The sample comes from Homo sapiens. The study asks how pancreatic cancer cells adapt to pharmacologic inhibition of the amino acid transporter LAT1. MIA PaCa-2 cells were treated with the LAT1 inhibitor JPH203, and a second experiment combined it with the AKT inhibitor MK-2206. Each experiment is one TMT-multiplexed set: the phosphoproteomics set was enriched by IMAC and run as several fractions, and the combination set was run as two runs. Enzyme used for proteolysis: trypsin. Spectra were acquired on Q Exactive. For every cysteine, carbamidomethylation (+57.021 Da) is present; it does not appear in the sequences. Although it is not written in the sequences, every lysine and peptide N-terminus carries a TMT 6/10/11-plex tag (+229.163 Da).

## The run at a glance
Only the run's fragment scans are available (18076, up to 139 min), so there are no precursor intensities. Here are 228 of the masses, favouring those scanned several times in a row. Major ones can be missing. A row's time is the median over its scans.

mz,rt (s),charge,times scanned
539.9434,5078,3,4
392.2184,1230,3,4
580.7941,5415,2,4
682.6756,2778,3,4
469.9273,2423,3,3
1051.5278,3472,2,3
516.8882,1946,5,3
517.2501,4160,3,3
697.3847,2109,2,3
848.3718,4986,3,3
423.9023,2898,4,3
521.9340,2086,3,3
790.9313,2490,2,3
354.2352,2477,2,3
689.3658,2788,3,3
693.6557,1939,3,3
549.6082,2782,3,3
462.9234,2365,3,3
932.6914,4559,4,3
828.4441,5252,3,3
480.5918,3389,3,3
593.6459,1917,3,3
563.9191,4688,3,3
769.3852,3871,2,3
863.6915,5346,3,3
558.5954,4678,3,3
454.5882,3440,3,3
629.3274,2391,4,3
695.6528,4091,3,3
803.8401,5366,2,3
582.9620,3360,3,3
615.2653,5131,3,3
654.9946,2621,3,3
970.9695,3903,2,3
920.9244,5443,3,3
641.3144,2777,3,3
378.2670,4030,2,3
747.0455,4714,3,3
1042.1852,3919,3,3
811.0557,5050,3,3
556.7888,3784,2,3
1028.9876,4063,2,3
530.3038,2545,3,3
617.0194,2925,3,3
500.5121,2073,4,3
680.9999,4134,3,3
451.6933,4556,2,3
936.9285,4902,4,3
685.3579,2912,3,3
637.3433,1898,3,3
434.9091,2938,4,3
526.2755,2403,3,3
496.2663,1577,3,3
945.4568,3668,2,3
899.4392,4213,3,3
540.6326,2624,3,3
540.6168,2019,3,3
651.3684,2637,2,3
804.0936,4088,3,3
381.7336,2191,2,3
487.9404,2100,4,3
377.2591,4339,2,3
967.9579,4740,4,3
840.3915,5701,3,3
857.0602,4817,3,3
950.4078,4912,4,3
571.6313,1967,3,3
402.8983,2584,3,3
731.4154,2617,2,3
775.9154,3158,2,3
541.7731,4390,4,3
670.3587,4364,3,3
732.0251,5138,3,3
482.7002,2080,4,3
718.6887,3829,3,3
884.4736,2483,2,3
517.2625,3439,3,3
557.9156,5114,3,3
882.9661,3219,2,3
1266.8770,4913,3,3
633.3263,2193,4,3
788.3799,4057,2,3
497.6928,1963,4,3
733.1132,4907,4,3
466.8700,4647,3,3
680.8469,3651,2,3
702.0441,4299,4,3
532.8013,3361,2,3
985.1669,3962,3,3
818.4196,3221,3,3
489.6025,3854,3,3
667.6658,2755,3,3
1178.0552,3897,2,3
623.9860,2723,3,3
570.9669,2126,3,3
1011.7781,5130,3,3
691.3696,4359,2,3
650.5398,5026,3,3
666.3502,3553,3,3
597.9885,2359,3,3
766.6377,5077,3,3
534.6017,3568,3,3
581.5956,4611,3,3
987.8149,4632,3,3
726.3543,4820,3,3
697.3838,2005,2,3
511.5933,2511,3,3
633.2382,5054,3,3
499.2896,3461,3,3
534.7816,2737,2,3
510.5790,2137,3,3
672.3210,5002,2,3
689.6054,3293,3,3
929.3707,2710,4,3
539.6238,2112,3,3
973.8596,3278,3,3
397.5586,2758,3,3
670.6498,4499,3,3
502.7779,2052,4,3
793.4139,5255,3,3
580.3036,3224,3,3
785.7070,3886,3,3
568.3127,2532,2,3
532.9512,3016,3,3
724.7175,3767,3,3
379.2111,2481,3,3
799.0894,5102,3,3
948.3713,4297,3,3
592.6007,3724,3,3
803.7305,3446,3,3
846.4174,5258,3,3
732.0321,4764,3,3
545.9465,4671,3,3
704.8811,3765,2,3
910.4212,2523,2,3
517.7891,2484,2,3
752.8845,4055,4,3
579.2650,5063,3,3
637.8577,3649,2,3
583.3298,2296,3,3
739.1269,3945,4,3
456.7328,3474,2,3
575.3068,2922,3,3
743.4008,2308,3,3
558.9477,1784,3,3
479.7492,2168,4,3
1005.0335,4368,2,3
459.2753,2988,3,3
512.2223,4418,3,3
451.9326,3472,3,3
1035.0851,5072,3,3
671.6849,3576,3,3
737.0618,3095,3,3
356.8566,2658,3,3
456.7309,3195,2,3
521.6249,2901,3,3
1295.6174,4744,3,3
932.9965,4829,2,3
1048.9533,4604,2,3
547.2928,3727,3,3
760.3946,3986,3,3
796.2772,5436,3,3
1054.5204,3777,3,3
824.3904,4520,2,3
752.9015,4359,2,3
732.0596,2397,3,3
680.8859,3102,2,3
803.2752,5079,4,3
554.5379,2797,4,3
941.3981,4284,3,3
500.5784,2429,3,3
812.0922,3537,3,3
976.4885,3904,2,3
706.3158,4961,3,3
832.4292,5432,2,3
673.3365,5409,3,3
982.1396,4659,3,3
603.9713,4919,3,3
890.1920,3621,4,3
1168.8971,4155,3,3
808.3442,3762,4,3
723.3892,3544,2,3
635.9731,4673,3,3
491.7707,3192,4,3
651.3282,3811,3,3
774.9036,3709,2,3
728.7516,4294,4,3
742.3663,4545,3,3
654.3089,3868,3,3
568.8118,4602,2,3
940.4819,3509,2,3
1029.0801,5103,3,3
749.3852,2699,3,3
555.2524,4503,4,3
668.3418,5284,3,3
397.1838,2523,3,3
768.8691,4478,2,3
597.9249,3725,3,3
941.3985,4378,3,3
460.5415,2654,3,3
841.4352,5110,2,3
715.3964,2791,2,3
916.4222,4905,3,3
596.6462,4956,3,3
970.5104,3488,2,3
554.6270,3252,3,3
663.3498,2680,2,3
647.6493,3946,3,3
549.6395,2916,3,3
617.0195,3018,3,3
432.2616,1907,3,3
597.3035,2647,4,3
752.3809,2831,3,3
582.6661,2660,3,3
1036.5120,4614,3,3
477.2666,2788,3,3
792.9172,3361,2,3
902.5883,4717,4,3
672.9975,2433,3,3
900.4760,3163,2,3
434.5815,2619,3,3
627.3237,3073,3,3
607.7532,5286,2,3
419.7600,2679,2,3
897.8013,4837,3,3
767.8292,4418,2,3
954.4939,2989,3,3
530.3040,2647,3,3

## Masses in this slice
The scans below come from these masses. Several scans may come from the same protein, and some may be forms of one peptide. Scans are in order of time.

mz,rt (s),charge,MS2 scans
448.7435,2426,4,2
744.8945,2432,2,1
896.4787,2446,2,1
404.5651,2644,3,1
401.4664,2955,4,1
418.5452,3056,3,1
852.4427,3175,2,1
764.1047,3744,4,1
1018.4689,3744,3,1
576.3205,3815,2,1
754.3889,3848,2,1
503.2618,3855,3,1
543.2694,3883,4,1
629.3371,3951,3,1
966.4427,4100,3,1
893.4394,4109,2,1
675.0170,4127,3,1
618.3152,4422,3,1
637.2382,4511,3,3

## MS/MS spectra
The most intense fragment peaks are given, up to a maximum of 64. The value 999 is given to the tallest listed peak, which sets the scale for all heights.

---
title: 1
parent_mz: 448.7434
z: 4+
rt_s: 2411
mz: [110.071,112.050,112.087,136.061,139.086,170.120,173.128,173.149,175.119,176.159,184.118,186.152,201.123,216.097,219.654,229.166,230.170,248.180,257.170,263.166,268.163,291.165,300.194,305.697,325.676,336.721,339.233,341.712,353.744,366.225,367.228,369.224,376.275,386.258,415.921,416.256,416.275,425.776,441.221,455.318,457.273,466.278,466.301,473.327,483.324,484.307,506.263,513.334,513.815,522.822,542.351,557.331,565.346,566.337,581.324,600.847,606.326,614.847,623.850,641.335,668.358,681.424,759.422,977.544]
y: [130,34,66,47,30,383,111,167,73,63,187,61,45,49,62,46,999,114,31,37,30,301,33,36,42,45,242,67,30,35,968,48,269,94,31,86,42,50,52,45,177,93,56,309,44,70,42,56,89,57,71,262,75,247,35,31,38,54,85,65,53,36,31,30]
Best hit: HVDSLSQRS[Phospho]PK
Posterior probability: 0.90
Close rivals: HVDSLS[Phospho]QRSPK - 0.05
Fragment assignments under the best match: 110.071 -> immonium H; 112.087 -> immonium R-NH3; 173.128 -> int. SL-CO; 184.118 -> b1(2+); 201.123 -> int. SL; 216.097 -> int. SQ; 230.170 -> intact tag; 291.165 -> b3(2+); 325.676 -> b4-H2O(2+); 339.233 -> a1; 367.228 -> b1; 376.275 -> y1; 455.318 -> y2-H2O; 457.273 -> y6-H3PO4(2+); 466.301 -> b2; 473.327 -> y2; 506.263 -> y6(2+); 513.815 -> y7-H3PO4(2+); 542.351 -> y3-H3PO4; 557.331 -> y8-H3PO4(2+); 581.324 -> b3; 606.326 -> y8(2+); 614.847 -> y9-H3PO4(2+); 668.358 -> b4

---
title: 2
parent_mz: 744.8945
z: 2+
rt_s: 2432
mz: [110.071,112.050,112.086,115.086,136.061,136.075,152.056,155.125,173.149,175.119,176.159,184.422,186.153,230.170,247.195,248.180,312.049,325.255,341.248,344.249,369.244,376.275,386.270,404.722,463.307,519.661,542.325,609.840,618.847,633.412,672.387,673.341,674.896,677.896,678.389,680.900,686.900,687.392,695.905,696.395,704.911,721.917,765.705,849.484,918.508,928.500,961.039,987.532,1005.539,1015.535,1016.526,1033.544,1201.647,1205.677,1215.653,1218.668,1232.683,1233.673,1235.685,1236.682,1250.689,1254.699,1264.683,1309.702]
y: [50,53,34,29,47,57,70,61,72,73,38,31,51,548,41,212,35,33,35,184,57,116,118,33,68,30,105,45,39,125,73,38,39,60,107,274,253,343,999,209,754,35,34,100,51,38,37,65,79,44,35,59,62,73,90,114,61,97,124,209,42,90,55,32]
Best hit: RSS[Phospho]SEGLSK
Posterior probability: 0.85
Close rivals: RS[Phospho]SSEGLSK - 0.10
Fragment assignments under the best match: 112.086 -> immonium R-NH3; 230.170 -> intact tag; 376.275 -> y1; 386.270 -> b1; 463.307 -> y2; 542.325 -> b3-H3PO4; 633.412 -> y4; 695.905 -> p-H3PO4(2+); 849.484 -> y6; 918.508 -> y7-H3PO4; 928.500 -> b7-H3PO4; 1005.539 -> y8-H3PO4; 1015.535 -> b8-H3PO4

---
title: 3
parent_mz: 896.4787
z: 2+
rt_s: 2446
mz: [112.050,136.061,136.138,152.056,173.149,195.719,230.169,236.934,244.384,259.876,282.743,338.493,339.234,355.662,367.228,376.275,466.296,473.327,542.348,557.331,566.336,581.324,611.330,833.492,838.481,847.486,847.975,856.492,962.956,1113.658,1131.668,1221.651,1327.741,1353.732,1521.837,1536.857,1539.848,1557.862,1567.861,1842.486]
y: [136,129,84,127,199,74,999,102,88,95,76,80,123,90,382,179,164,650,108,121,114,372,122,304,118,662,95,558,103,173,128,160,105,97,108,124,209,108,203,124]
Same neutral mass as scan 1, in a different charge state. Recurring here: that scan's b1, b2, b3, y1 and y2.
Best hit: HVDSLSQRS[Phospho]PK
Posterior probability: 0.95
Close rivals: none found
Fragment assignments: 230.169 -> intact tag; 339.234 -> a1; 367.228 -> b1; 376.275 -> y1; 466.296 -> b2; 473.327 -> y2; 542.348 -> y3-H3PO4; 557.331 -> y8-H3PO4(2+); 581.324 -> b3; 611.330 -> b9-H3PO4(2+); 847.486 -> p-H3PO4(2+); 1113.658 -> y8-H3PO4; 1221.651 -> b9-H3PO4; 1327.741 -> y10-H3PO4

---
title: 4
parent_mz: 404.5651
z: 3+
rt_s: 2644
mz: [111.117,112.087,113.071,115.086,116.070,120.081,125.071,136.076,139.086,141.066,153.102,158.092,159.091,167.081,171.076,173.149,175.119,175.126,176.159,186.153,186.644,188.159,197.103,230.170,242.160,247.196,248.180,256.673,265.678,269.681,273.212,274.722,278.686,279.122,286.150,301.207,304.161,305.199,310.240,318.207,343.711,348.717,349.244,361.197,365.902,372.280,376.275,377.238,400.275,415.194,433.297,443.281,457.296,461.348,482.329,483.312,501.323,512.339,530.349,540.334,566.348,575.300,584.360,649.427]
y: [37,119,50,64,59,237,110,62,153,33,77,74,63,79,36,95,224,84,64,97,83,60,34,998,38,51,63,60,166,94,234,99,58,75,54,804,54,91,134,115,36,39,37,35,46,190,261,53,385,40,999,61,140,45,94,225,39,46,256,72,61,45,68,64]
Best hit: AVTT[Phospho]PGK
Posterior probability: 0.80
Close rivals: AVT[Phospho]TPGK - 0.15
Fragment assignments under the best match: 230.170 -> intact tag; 265.678 -> y3(2+); 273.212 -> a1; 301.207 -> b1; 372.280 -> a2; 376.275 -> y1; 400.275 -> b2; 433.297 -> y2; 483.312 -> b3-H2O; 501.323 -> b3; 512.339 -> y3-H2O; 530.349 -> y3; 584.360 -> b4-H3PO4

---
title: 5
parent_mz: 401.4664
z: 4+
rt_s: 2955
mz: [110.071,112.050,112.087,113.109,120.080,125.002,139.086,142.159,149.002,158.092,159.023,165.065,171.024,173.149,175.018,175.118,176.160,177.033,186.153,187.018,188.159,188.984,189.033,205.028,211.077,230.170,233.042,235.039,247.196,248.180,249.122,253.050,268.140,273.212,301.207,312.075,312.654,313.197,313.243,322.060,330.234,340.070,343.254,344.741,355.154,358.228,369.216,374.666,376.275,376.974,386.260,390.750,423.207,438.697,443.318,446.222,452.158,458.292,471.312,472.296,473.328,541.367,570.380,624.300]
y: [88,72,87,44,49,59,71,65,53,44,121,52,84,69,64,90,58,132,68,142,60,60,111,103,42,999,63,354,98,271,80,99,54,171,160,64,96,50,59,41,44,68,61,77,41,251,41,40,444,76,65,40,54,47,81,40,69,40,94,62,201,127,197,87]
Best hit: unidentified

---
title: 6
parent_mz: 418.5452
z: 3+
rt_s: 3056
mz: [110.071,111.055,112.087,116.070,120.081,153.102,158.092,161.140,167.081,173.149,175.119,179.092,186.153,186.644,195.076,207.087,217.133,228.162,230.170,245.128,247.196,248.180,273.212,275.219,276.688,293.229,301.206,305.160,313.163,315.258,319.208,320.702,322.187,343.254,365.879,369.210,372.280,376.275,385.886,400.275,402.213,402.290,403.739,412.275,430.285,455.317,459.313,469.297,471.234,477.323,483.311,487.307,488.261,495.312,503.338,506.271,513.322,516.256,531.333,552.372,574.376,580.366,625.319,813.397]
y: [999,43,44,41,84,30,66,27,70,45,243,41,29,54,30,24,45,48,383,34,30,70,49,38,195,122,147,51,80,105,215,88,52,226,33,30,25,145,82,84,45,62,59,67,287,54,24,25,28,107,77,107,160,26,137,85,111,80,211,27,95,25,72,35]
Best hit: LSTHS[Phospho]PFR
Posterior probability: 0.99
Close rivals: none found
Fragment assignments: 110.071 -> immonium H; 112.087 -> immonium R-NH3; 120.081 -> immonium F; 158.092 -> y1-NH3; 175.119 -> y1; 217.133 -> int. PF-CO; 230.170 -> intact tag; 245.128 -> int. PF; 305.160 -> y2-NH3; 313.163 -> y5-H3PO4(2+); 315.258 -> a1; 322.187 -> y2; 343.254 -> b1; 369.210 -> b5-H3PO4(2+); 385.886 -> p-H3PO4(3+); 402.213 -> y3-NH3; 402.290 -> a2; 412.275 -> b2-H2O; 430.285 -> b2; 488.261 -> y4-H3PO4; 503.338 -> a3; 513.322 -> b3-H2O; 531.333 -> b3; 625.319 -> y5-H3PO4; 813.397 -> y7-H3PO4

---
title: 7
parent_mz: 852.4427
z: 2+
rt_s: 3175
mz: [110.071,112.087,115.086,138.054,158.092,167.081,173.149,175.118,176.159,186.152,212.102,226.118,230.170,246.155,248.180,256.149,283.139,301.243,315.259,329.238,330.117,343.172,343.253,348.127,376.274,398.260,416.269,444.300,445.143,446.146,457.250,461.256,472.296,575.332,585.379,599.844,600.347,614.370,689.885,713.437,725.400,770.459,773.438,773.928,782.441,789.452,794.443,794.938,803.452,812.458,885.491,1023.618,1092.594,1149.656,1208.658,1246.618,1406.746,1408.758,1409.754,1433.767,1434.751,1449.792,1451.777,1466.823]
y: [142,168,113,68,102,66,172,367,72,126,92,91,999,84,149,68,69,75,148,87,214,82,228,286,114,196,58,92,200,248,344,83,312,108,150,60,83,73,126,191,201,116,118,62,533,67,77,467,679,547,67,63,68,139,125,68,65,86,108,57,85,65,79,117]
Best hit: LELQGPRGS[Phospho]PNAR
Posterior probability: 0.99
Close rivals: none found
Fragment assignments: 112.087 -> immonium R-NH3; 158.092 -> y1-NH3; 175.118 -> y1; 230.170 -> intact tag; 246.155 -> y2; 283.139 -> int. QGP; 315.259 -> a1; 343.172 -> y3-NH3; 343.253 -> b1; 444.300 -> a2; 457.250 -> y4; 472.296 -> b2; 575.332 -> b9-H3PO4(2+); 585.379 -> b3; 713.437 -> b4; 770.459 -> b5; 803.452 -> p-H3PO4(2+); 1023.618 -> b7; 1149.656 -> b9-H3PO4

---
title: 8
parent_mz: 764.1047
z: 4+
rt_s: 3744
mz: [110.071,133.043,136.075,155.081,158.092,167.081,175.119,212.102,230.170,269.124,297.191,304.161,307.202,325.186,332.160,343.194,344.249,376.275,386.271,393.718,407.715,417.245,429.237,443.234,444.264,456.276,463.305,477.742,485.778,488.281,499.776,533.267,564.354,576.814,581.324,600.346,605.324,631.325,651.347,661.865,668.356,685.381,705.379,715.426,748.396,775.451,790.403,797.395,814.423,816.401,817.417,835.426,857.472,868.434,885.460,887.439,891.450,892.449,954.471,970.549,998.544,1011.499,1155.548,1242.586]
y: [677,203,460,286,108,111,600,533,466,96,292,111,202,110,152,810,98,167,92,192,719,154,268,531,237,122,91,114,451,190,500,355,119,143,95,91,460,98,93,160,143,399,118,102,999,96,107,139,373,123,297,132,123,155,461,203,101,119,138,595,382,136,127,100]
Best hit: RSPDEALPGGLSGCSSGSGHS[Phospho]PYALER
Posterior probability: 0.98
Close rivals: none found
Fragment assignments: 110.071 -> immonium H; 133.043 -> immonium C(cam); 136.075 -> immonium Y; 155.081 -> int. PG; 158.092 -> y1-NH3; 175.119 -> y1; 212.102 -> int. PGG; 230.170 -> intact tag; 304.161 -> y2; 325.186 -> int. LPGG; 332.160 -> int. PYA; 343.194 -> b4(2+); 386.271 -> b1; 407.715 -> b5(2+); 417.245 -> y3; 443.234 -> b6(2+); 456.276 -> b2-NH3; 477.742 -> y8-H3PO4(2+); 488.281 -> y4; 499.776 -> b7(2+); 576.814 -> b9(2+); 605.324 -> b10(2+); 651.347 -> y5; 661.865 -> b11(2+); 668.356 -> b4-NH3; 685.381 -> b4; 705.379 -> b12(2+); 748.396 -> y6; 797.395 -> b5-NH3; 814.423 -> b5; 817.417 -> y7-H3PO4; 868.434 -> b6-NH3; 885.460 -> b6; 954.471 -> y8-H3PO4; 970.549 -> a7; 998.544 -> b7; 1011.499 -> y9-H3PO4; 1155.548 -> y11-H3PO4; 1242.586 -> y12-H3PO4

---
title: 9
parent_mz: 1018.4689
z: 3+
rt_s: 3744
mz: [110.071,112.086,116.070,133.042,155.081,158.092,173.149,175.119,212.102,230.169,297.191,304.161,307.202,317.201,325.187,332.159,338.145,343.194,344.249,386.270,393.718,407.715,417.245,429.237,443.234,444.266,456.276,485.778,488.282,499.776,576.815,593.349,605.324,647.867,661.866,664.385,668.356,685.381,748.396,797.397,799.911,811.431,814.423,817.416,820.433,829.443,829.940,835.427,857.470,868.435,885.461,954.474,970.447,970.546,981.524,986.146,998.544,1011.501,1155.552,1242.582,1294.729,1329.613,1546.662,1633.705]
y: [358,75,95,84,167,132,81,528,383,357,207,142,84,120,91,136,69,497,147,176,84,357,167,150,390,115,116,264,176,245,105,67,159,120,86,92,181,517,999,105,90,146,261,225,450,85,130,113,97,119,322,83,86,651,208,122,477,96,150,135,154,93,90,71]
Same neutral mass as scan 8, in a different charge state and at about the same time. Recurring here: that scan's b9(2+), b10(2+), b11(2+), y1, y2, y3, y4 and y6.
Best hit: RSPDEALPGGLSGCSSGSGHS[Phospho]PYALER
Posterior probability: 0.98
Close rivals: none found
Fragment assignments: 110.071 -> immonium H; 112.086 -> immonium R-NH3; 133.042 -> immonium C(cam); 155.081 -> int. PG; 158.092 -> y1-NH3; 175.119 -> y1; 212.102 -> int. PGG; 230.169 -> intact tag; 304.161 -> y2; 325.187 -> int. LPGG; 332.159 -> int. PYA; 343.194 -> b4(2+); 386.270 -> b1; 407.715 -> b5(2+); 417.245 -> y3; 443.234 -> b6(2+); 456.276 -> b2-NH3; 488.282 -> y4; 499.776 -> b7(2+); 576.815 -> b9(2+); 605.324 -> b10(2+); 661.866 -> b11(2+); 668.356 -> b4-NH3; 685.381 -> b4; 748.396 -> y6; 797.397 -> b5-NH3; 814.423 -> b5; 817.416 -> y7-H3PO4; 857.470 -> a6; 868.435 -> b6-NH3; 885.461 -> b6; 954.474 -> y8-H3PO4; 970.546 -> a7; 981.524 -> b7-NH3; 998.544 -> b7; 1011.501 -> y9-H3PO4; 1155.552 -> y11-H3PO4; 1242.582 -> y12-H3PO4; 1329.613 -> y13-H3PO4; 1546.662 -> y15-H3PO4; 1633.705 -> y16-H3PO4

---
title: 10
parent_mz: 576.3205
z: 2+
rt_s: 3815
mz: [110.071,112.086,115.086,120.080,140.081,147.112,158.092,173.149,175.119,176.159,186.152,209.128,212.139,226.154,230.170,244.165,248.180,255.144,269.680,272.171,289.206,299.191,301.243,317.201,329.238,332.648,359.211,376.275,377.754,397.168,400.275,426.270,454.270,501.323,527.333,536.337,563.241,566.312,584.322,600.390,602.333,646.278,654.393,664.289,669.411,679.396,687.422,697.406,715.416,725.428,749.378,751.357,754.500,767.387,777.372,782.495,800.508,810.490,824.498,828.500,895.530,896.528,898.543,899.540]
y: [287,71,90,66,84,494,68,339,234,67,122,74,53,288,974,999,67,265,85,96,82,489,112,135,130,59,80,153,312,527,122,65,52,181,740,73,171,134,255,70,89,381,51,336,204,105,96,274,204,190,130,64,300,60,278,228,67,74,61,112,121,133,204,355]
Best hit: VATVS[Phospho]LPR
Posterior probability: 0.99
Close rivals: none found
Fragment assignments: 112.086 -> immonium R-NH3; 158.092 -> y1-NH3; 175.119 -> y1; 230.170 -> intact tag; 255.144 -> y2-NH3; 272.171 -> y2; 301.243 -> a1; 329.238 -> b1; 400.275 -> b2; 501.323 -> b3; 527.333 -> p-H3PO4(2+); 600.390 -> b4; 654.393 -> y6-H3PO4; 669.411 -> b5-H3PO4; 725.428 -> y7-H3PO4; 749.378 -> b5-H2O; 767.387 -> b5; 782.495 -> b6-H3PO4

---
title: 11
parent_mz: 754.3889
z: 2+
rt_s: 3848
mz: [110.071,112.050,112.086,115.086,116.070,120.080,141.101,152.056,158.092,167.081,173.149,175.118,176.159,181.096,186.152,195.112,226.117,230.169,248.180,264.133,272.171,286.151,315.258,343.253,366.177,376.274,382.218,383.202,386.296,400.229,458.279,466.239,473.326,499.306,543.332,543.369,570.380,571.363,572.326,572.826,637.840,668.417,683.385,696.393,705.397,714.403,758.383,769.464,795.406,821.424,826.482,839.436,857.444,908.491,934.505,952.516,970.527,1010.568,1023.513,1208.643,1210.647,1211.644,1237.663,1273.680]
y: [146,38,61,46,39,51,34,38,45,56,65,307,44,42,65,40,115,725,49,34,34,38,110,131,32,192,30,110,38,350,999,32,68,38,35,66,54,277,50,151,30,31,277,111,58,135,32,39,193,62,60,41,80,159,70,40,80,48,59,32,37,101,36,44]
Best hit: LDIPTGTT[Phospho]PQR
Posterior probability: 0.95
Close rivals: LDIPTGT[Phospho]TPQR - 0.05
Fragment assignments under the best match: 112.086 -> immonium R-NH3; 158.092 -> y1-NH3; 175.118 -> y1; 226.117 -> int. PQ; 230.169 -> intact tag; 286.151 -> y2-NH3; 315.258 -> a1; 343.253 -> b1; 382.218 -> y3-H2O; 383.202 -> y3-NH3; 400.229 -> y3; 458.279 -> b2; 543.369 -> a3; 571.363 -> b3; 668.417 -> b4; 705.397 -> p-H3PO4(2+); 769.464 -> b5; 826.482 -> b6; 839.436 -> y8-H3PO4; 952.516 -> y9-H3PO4; 1010.568 -> b8-H3PO4

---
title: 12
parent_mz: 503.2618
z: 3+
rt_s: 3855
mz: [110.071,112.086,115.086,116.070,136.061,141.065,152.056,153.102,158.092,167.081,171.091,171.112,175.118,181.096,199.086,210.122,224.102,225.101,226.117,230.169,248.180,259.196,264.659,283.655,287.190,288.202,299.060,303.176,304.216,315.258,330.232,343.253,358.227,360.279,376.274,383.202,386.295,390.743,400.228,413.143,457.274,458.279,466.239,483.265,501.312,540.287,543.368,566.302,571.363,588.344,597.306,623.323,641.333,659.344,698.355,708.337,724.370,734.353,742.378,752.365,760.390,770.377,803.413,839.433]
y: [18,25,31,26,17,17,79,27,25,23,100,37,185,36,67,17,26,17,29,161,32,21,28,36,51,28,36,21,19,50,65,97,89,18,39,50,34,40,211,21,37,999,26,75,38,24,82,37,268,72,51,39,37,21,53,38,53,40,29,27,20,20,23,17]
Same neutral mass as scan 11, at another charge and at about the same time. The peaks in common include that scan's b1, b2, b3, y1 and y3.
Best hit: LDIPTGTT[Phospho]PQR
Posterior probability: 0.80
Close rivals: LDIPT[Phospho]GTTPQR - 0.15
Fragment assignments under the best match: 112.086 -> immonium R-NH3; 158.092 -> y1-NH3; 175.118 -> y1; 226.117 -> int. PQ; 230.169 -> intact tag; 303.176 -> y2; 315.258 -> a1; 343.253 -> b1; 383.202 -> y3-NH3; 400.228 -> y3; 458.279 -> b2; 483.265 -> y4-H3PO4; 543.368 -> a3; 571.363 -> b3; 641.333 -> y6-H3PO4; 742.378 -> y7-H3PO4; 839.433 -> y8-H3PO4

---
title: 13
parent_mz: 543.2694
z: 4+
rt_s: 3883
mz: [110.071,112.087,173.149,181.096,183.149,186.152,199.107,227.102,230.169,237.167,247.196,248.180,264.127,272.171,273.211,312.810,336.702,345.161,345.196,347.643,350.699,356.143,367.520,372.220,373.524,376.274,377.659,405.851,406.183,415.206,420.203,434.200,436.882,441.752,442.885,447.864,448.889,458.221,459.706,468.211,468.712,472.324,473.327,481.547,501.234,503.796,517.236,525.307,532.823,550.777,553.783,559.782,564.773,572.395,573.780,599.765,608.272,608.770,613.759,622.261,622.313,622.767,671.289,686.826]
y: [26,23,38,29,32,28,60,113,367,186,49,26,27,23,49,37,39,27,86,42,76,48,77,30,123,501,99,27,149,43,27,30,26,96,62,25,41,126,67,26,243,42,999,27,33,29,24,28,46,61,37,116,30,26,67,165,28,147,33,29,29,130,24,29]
Best hit: no reliable match

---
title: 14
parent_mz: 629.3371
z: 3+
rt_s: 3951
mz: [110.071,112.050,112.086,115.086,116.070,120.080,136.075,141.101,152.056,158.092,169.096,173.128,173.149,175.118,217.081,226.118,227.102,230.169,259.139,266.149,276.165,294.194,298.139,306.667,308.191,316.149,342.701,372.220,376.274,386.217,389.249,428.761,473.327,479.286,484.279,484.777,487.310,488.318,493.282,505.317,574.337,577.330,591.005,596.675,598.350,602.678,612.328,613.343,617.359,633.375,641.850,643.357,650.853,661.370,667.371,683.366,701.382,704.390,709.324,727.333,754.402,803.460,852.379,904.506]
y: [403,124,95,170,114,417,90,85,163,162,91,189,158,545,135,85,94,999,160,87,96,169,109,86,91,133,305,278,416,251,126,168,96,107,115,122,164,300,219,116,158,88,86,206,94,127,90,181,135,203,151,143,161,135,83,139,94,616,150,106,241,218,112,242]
Best hit: RTQS[Phospho]SLTVSEVLTR
Posterior probability: 0.90
Close rivals: RTQSS[Phospho]LTVSEVLTR - 0.10
Fragment assignments under the best match: 112.086 -> immonium R-NH3; 158.092 -> y1-NH3; 175.118 -> y1; 230.169 -> intact tag; 259.139 -> y2-NH3; 276.165 -> y2; 298.139 -> int. VSE-H2O; 308.191 -> b3(2+); 316.149 -> int. VSE; 342.701 -> b4-H3PO4(2+); 372.220 -> y3-NH3; 386.217 -> b5-H3PO4(2+); 389.249 -> y3; 488.318 -> y4; 493.282 -> b7-H3PO4(2+); 596.675 -> p-H3PO4(3+); 598.350 -> b3-NH3; 617.359 -> y5; 650.853 -> b10-H3PO4(2+); 704.390 -> y6; 803.460 -> y7; 852.379 -> b5-NH3; 904.506 -> y8

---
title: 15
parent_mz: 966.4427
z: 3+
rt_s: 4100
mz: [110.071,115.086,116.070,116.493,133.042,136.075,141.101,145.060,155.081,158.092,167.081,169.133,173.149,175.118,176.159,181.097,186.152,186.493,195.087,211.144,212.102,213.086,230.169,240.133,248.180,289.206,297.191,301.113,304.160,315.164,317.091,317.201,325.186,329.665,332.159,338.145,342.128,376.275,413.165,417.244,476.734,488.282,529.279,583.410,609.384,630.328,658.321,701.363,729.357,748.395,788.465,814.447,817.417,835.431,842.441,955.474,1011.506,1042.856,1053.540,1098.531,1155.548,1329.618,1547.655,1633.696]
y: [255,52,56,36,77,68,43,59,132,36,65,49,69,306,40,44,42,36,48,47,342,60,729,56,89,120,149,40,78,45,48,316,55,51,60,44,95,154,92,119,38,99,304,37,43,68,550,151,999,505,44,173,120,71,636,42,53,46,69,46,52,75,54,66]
Relative to scan 9, the neutral mass is about 156.08 Da lighter. Recurring here: that scan's y1, y2, y3, y4 and y6.
Best hit: SPDEALPGGLSGCSSGSGHS[Phospho]PYALER
Posterior probability: 0.85
Close rivals: none found
Fragment assignments: 110.071 -> immonium H; 133.042 -> immonium C(cam); 136.075 -> immonium Y; 145.060 -> int. SG; 155.081 -> int. PG; 158.092 -> y1-NH3; 175.118 -> y1; 195.087 -> int. GH; 211.144 -> int. LP; 212.102 -> int. PGG; 213.086 -> int. PD; 230.169 -> intact tag; 289.206 -> a1; 304.160 -> y2; 315.164 -> int. GGLS; 317.201 -> b1; 325.186 -> int. LPGG; 332.159 -> int. PYA; 342.128 -> int. PDE; 413.165 -> int. PDEA; 417.244 -> y3; 488.282 -> y4; 529.279 -> b3; 630.328 -> a4; 658.321 -> b4; 701.363 -> a5; 729.357 -> b5; 748.395 -> y6; 814.447 -> a6; 817.417 -> y7-H3PO4; 842.441 -> b6; 1053.540 -> b9; 1098.531 -> y10-H3PO4; 1155.548 -> y11-H3PO4; 1329.618 -> y13-H3PO4; 1633.696 -> y16-H3PO4

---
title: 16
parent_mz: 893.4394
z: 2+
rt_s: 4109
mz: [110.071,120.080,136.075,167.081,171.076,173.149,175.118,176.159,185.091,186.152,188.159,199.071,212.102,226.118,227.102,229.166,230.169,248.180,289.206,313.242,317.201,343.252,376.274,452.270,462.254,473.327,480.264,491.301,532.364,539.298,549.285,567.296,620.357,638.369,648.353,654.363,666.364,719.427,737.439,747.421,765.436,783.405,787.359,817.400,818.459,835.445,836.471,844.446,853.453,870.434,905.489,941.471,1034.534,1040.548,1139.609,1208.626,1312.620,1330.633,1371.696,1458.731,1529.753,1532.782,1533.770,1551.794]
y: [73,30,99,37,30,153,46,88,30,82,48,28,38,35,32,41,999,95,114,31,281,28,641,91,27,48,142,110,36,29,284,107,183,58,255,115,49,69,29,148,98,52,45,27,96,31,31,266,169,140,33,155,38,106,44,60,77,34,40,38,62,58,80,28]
Best hit: SYS[Phospho]VVASEYDK
Posterior probability: 0.99
Close rivals: none found
Fragment assignments: 136.075 -> immonium Y; 230.169 -> intact tag; 289.206 -> a1; 317.201 -> b1; 376.274 -> y1; 452.270 -> a2; 462.254 -> b2-H2O; 480.264 -> b2; 491.301 -> y2; 549.285 -> b3-H3PO4; 648.353 -> b4-H3PO4; 654.363 -> y3; 747.421 -> b5-H3PO4; 783.405 -> y4; 818.459 -> b6-H3PO4; 844.446 -> p-H3PO4(2+); 870.434 -> y5; 905.489 -> b7-H3PO4; 941.471 -> y6; 1034.534 -> b8-H3PO4; 1040.548 -> y7; 1139.609 -> y8; 1208.626 -> y9-H3PO4; 1312.620 -> b10-H3PO4; 1371.696 -> y10-H3PO4

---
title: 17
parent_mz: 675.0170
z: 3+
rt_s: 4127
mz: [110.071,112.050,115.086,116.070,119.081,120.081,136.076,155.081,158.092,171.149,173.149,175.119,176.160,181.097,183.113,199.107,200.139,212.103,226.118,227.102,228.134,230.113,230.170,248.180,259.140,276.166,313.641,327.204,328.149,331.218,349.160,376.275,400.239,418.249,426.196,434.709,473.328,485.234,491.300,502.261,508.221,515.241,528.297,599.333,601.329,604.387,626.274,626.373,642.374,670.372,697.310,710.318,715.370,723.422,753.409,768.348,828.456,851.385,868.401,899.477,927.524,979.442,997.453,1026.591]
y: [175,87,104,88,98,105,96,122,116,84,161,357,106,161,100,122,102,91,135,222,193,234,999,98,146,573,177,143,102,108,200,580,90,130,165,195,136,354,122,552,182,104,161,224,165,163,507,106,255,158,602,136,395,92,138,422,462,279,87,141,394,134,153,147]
Best hit: ST[Phospho]QAATQVVLNVPETR
Posterior probability: 0.75
Close rivals: S[Phospho]TQAATQVVLNVPETR - 0.25
Fragment assignments under the best match: 158.092 -> y1-NH3; 175.119 -> y1; 199.107 -> int. PE-CO; 200.139 -> int. QV-CO; 212.103 -> int. TQ-H2O; 227.102 -> int. PE; 228.134 -> int. QV; 230.113 -> int. TQ; 230.170 -> intact tag; 259.140 -> y2-NH3; 276.166 -> y2; 327.204 -> int. QVV; 328.149 -> int. PET; 400.239 -> b2-H3PO4; 485.234 -> y4-NH3; 502.261 -> y4; 528.297 -> b3-H3PO4; 599.333 -> b4-H3PO4; 601.329 -> y5; 626.274 -> b3; 670.372 -> b5-H3PO4; 697.310 -> b4; 715.370 -> y6; 768.348 -> b5; 828.456 -> y7; 851.385 -> b6-H2O; 899.477 -> b7-H3PO4; 927.524 -> y8; 979.442 -> b7-H2O; 997.453 -> b7; 1026.591 -> y9

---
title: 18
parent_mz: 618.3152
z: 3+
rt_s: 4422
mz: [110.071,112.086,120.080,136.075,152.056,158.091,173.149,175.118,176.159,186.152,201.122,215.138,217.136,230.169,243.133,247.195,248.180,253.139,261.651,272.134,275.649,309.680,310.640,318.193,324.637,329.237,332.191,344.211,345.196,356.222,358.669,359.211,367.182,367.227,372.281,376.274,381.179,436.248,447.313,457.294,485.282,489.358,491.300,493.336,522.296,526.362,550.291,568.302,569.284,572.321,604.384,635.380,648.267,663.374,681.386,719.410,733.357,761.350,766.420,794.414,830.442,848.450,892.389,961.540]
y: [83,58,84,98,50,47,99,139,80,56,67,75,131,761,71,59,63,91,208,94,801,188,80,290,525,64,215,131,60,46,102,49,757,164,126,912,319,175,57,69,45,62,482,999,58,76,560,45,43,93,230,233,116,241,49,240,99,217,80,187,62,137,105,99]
Best hit: HS[Phospho]NLMLEDLDK
Posterior probability: 0.99
Close rivals: none found
Fragment assignments: 110.071 -> immonium H; 215.138 -> int. LE-CO; 230.169 -> intact tag; 243.133 -> int. LE; 275.649 -> b3-H3PO4(2+); 324.637 -> b3(2+); 332.191 -> b4-H3PO4(2+); 367.227 -> b1; 376.274 -> y1; 381.179 -> b4(2+); 436.248 -> b2-H3PO4; 491.300 -> y2; 550.291 -> b3-H3PO4; 604.384 -> y3; 648.267 -> b3; 663.374 -> b4-H3PO4; 719.410 -> y4; 733.357 -> a4; 761.350 -> b4; 794.414 -> b5-H3PO4; 830.442 -> y5-H2O; 848.450 -> y5; 892.389 -> b5; 961.540 -> y6

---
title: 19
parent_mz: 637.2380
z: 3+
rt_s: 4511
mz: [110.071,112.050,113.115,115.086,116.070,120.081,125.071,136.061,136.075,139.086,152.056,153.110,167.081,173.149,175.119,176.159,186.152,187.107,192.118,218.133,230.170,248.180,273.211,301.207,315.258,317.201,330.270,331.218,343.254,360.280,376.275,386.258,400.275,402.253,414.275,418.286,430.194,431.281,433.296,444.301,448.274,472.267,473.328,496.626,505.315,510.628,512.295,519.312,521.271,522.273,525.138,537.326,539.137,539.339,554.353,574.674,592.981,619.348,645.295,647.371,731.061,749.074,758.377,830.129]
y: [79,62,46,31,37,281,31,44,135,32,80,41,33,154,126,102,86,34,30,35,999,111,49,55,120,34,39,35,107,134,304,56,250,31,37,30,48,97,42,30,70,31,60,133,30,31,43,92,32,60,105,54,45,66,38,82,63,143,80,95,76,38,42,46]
Best hit: no confident match

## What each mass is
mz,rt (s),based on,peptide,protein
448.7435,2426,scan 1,HVDSLSQRS[Phospho]PK (site uncertain),SEPTIN9
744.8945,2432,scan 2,RSS[Phospho]SEGLSK (site uncertain),LUZP1
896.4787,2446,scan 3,HVDSLSQRS[Phospho]PK,SEPTIN9
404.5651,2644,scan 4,AVTT[Phospho]PGK (site uncertain),NCL
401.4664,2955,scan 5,not assigned,-
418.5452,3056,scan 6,LSTHS[Phospho]PFR,EPB41
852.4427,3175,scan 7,LELQGPRGS[Phospho]PNAR,NCL
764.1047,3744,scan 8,RSPDEALPGGLSGCSSGSGHS[Phospho]PYALER,PRRC2B
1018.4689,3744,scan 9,RSPDEALPGGLSGCSSGSGHS[Phospho]PYALER,PRRC2B
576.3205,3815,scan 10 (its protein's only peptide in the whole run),VATVS[Phospho]LPR,"Trypsin (P00761) of Sus scrofa, a contaminant (rests on one peptide)"
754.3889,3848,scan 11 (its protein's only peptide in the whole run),LDIPTGTT[Phospho]PQR (site uncertain),KIF11 (rests on one peptide)
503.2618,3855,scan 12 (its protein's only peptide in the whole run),LDIPTGTT[Phospho]PQR (site uncertain),KIF11 (rests on one peptide)
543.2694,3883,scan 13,not assigned,-
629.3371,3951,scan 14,RTQS[Phospho]SLTVSEVLTR (site uncertain),LUZP1
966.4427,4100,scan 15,SPDEALPGGLSGCSSGSGHS[Phospho]PYALER,PRRC2B
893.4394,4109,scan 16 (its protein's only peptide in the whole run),SYS[Phospho]VVASEYDK,MYCBP2 (rests on one peptide)
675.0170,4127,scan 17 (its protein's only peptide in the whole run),ST[Phospho]QAATQVVLNVPETR (site uncertain),PMPCB (rests on one peptide)
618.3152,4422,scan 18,HS[Phospho]NLMLEDLDK,EPB41
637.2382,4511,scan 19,not assigned,-

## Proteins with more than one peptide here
- Scans 2 and 14: 2 peptides of Leucine zipper protein 1 (LUZP1, Q86V48). These scans cover residues 572-580 and 992-1005 of its 1076 residues.
- Scans 4 and 7: 2 peptides of Nucleolin (NCL, P19338). These scans cover residues 103-109 and 555-567 of its 710 residues.
- Scans 6 and 18: 2 peptides of Protein 4.1 (EPB41, P11171). These scans cover residues 663-673 and 708-715 of its 864 residues.
- Scans 8, 9 and 15: 2 peptides of Protein PRRC2B (PRRC2B, Q5JSZ5). These scans cover residues 1469-1495 of its 2229 residues.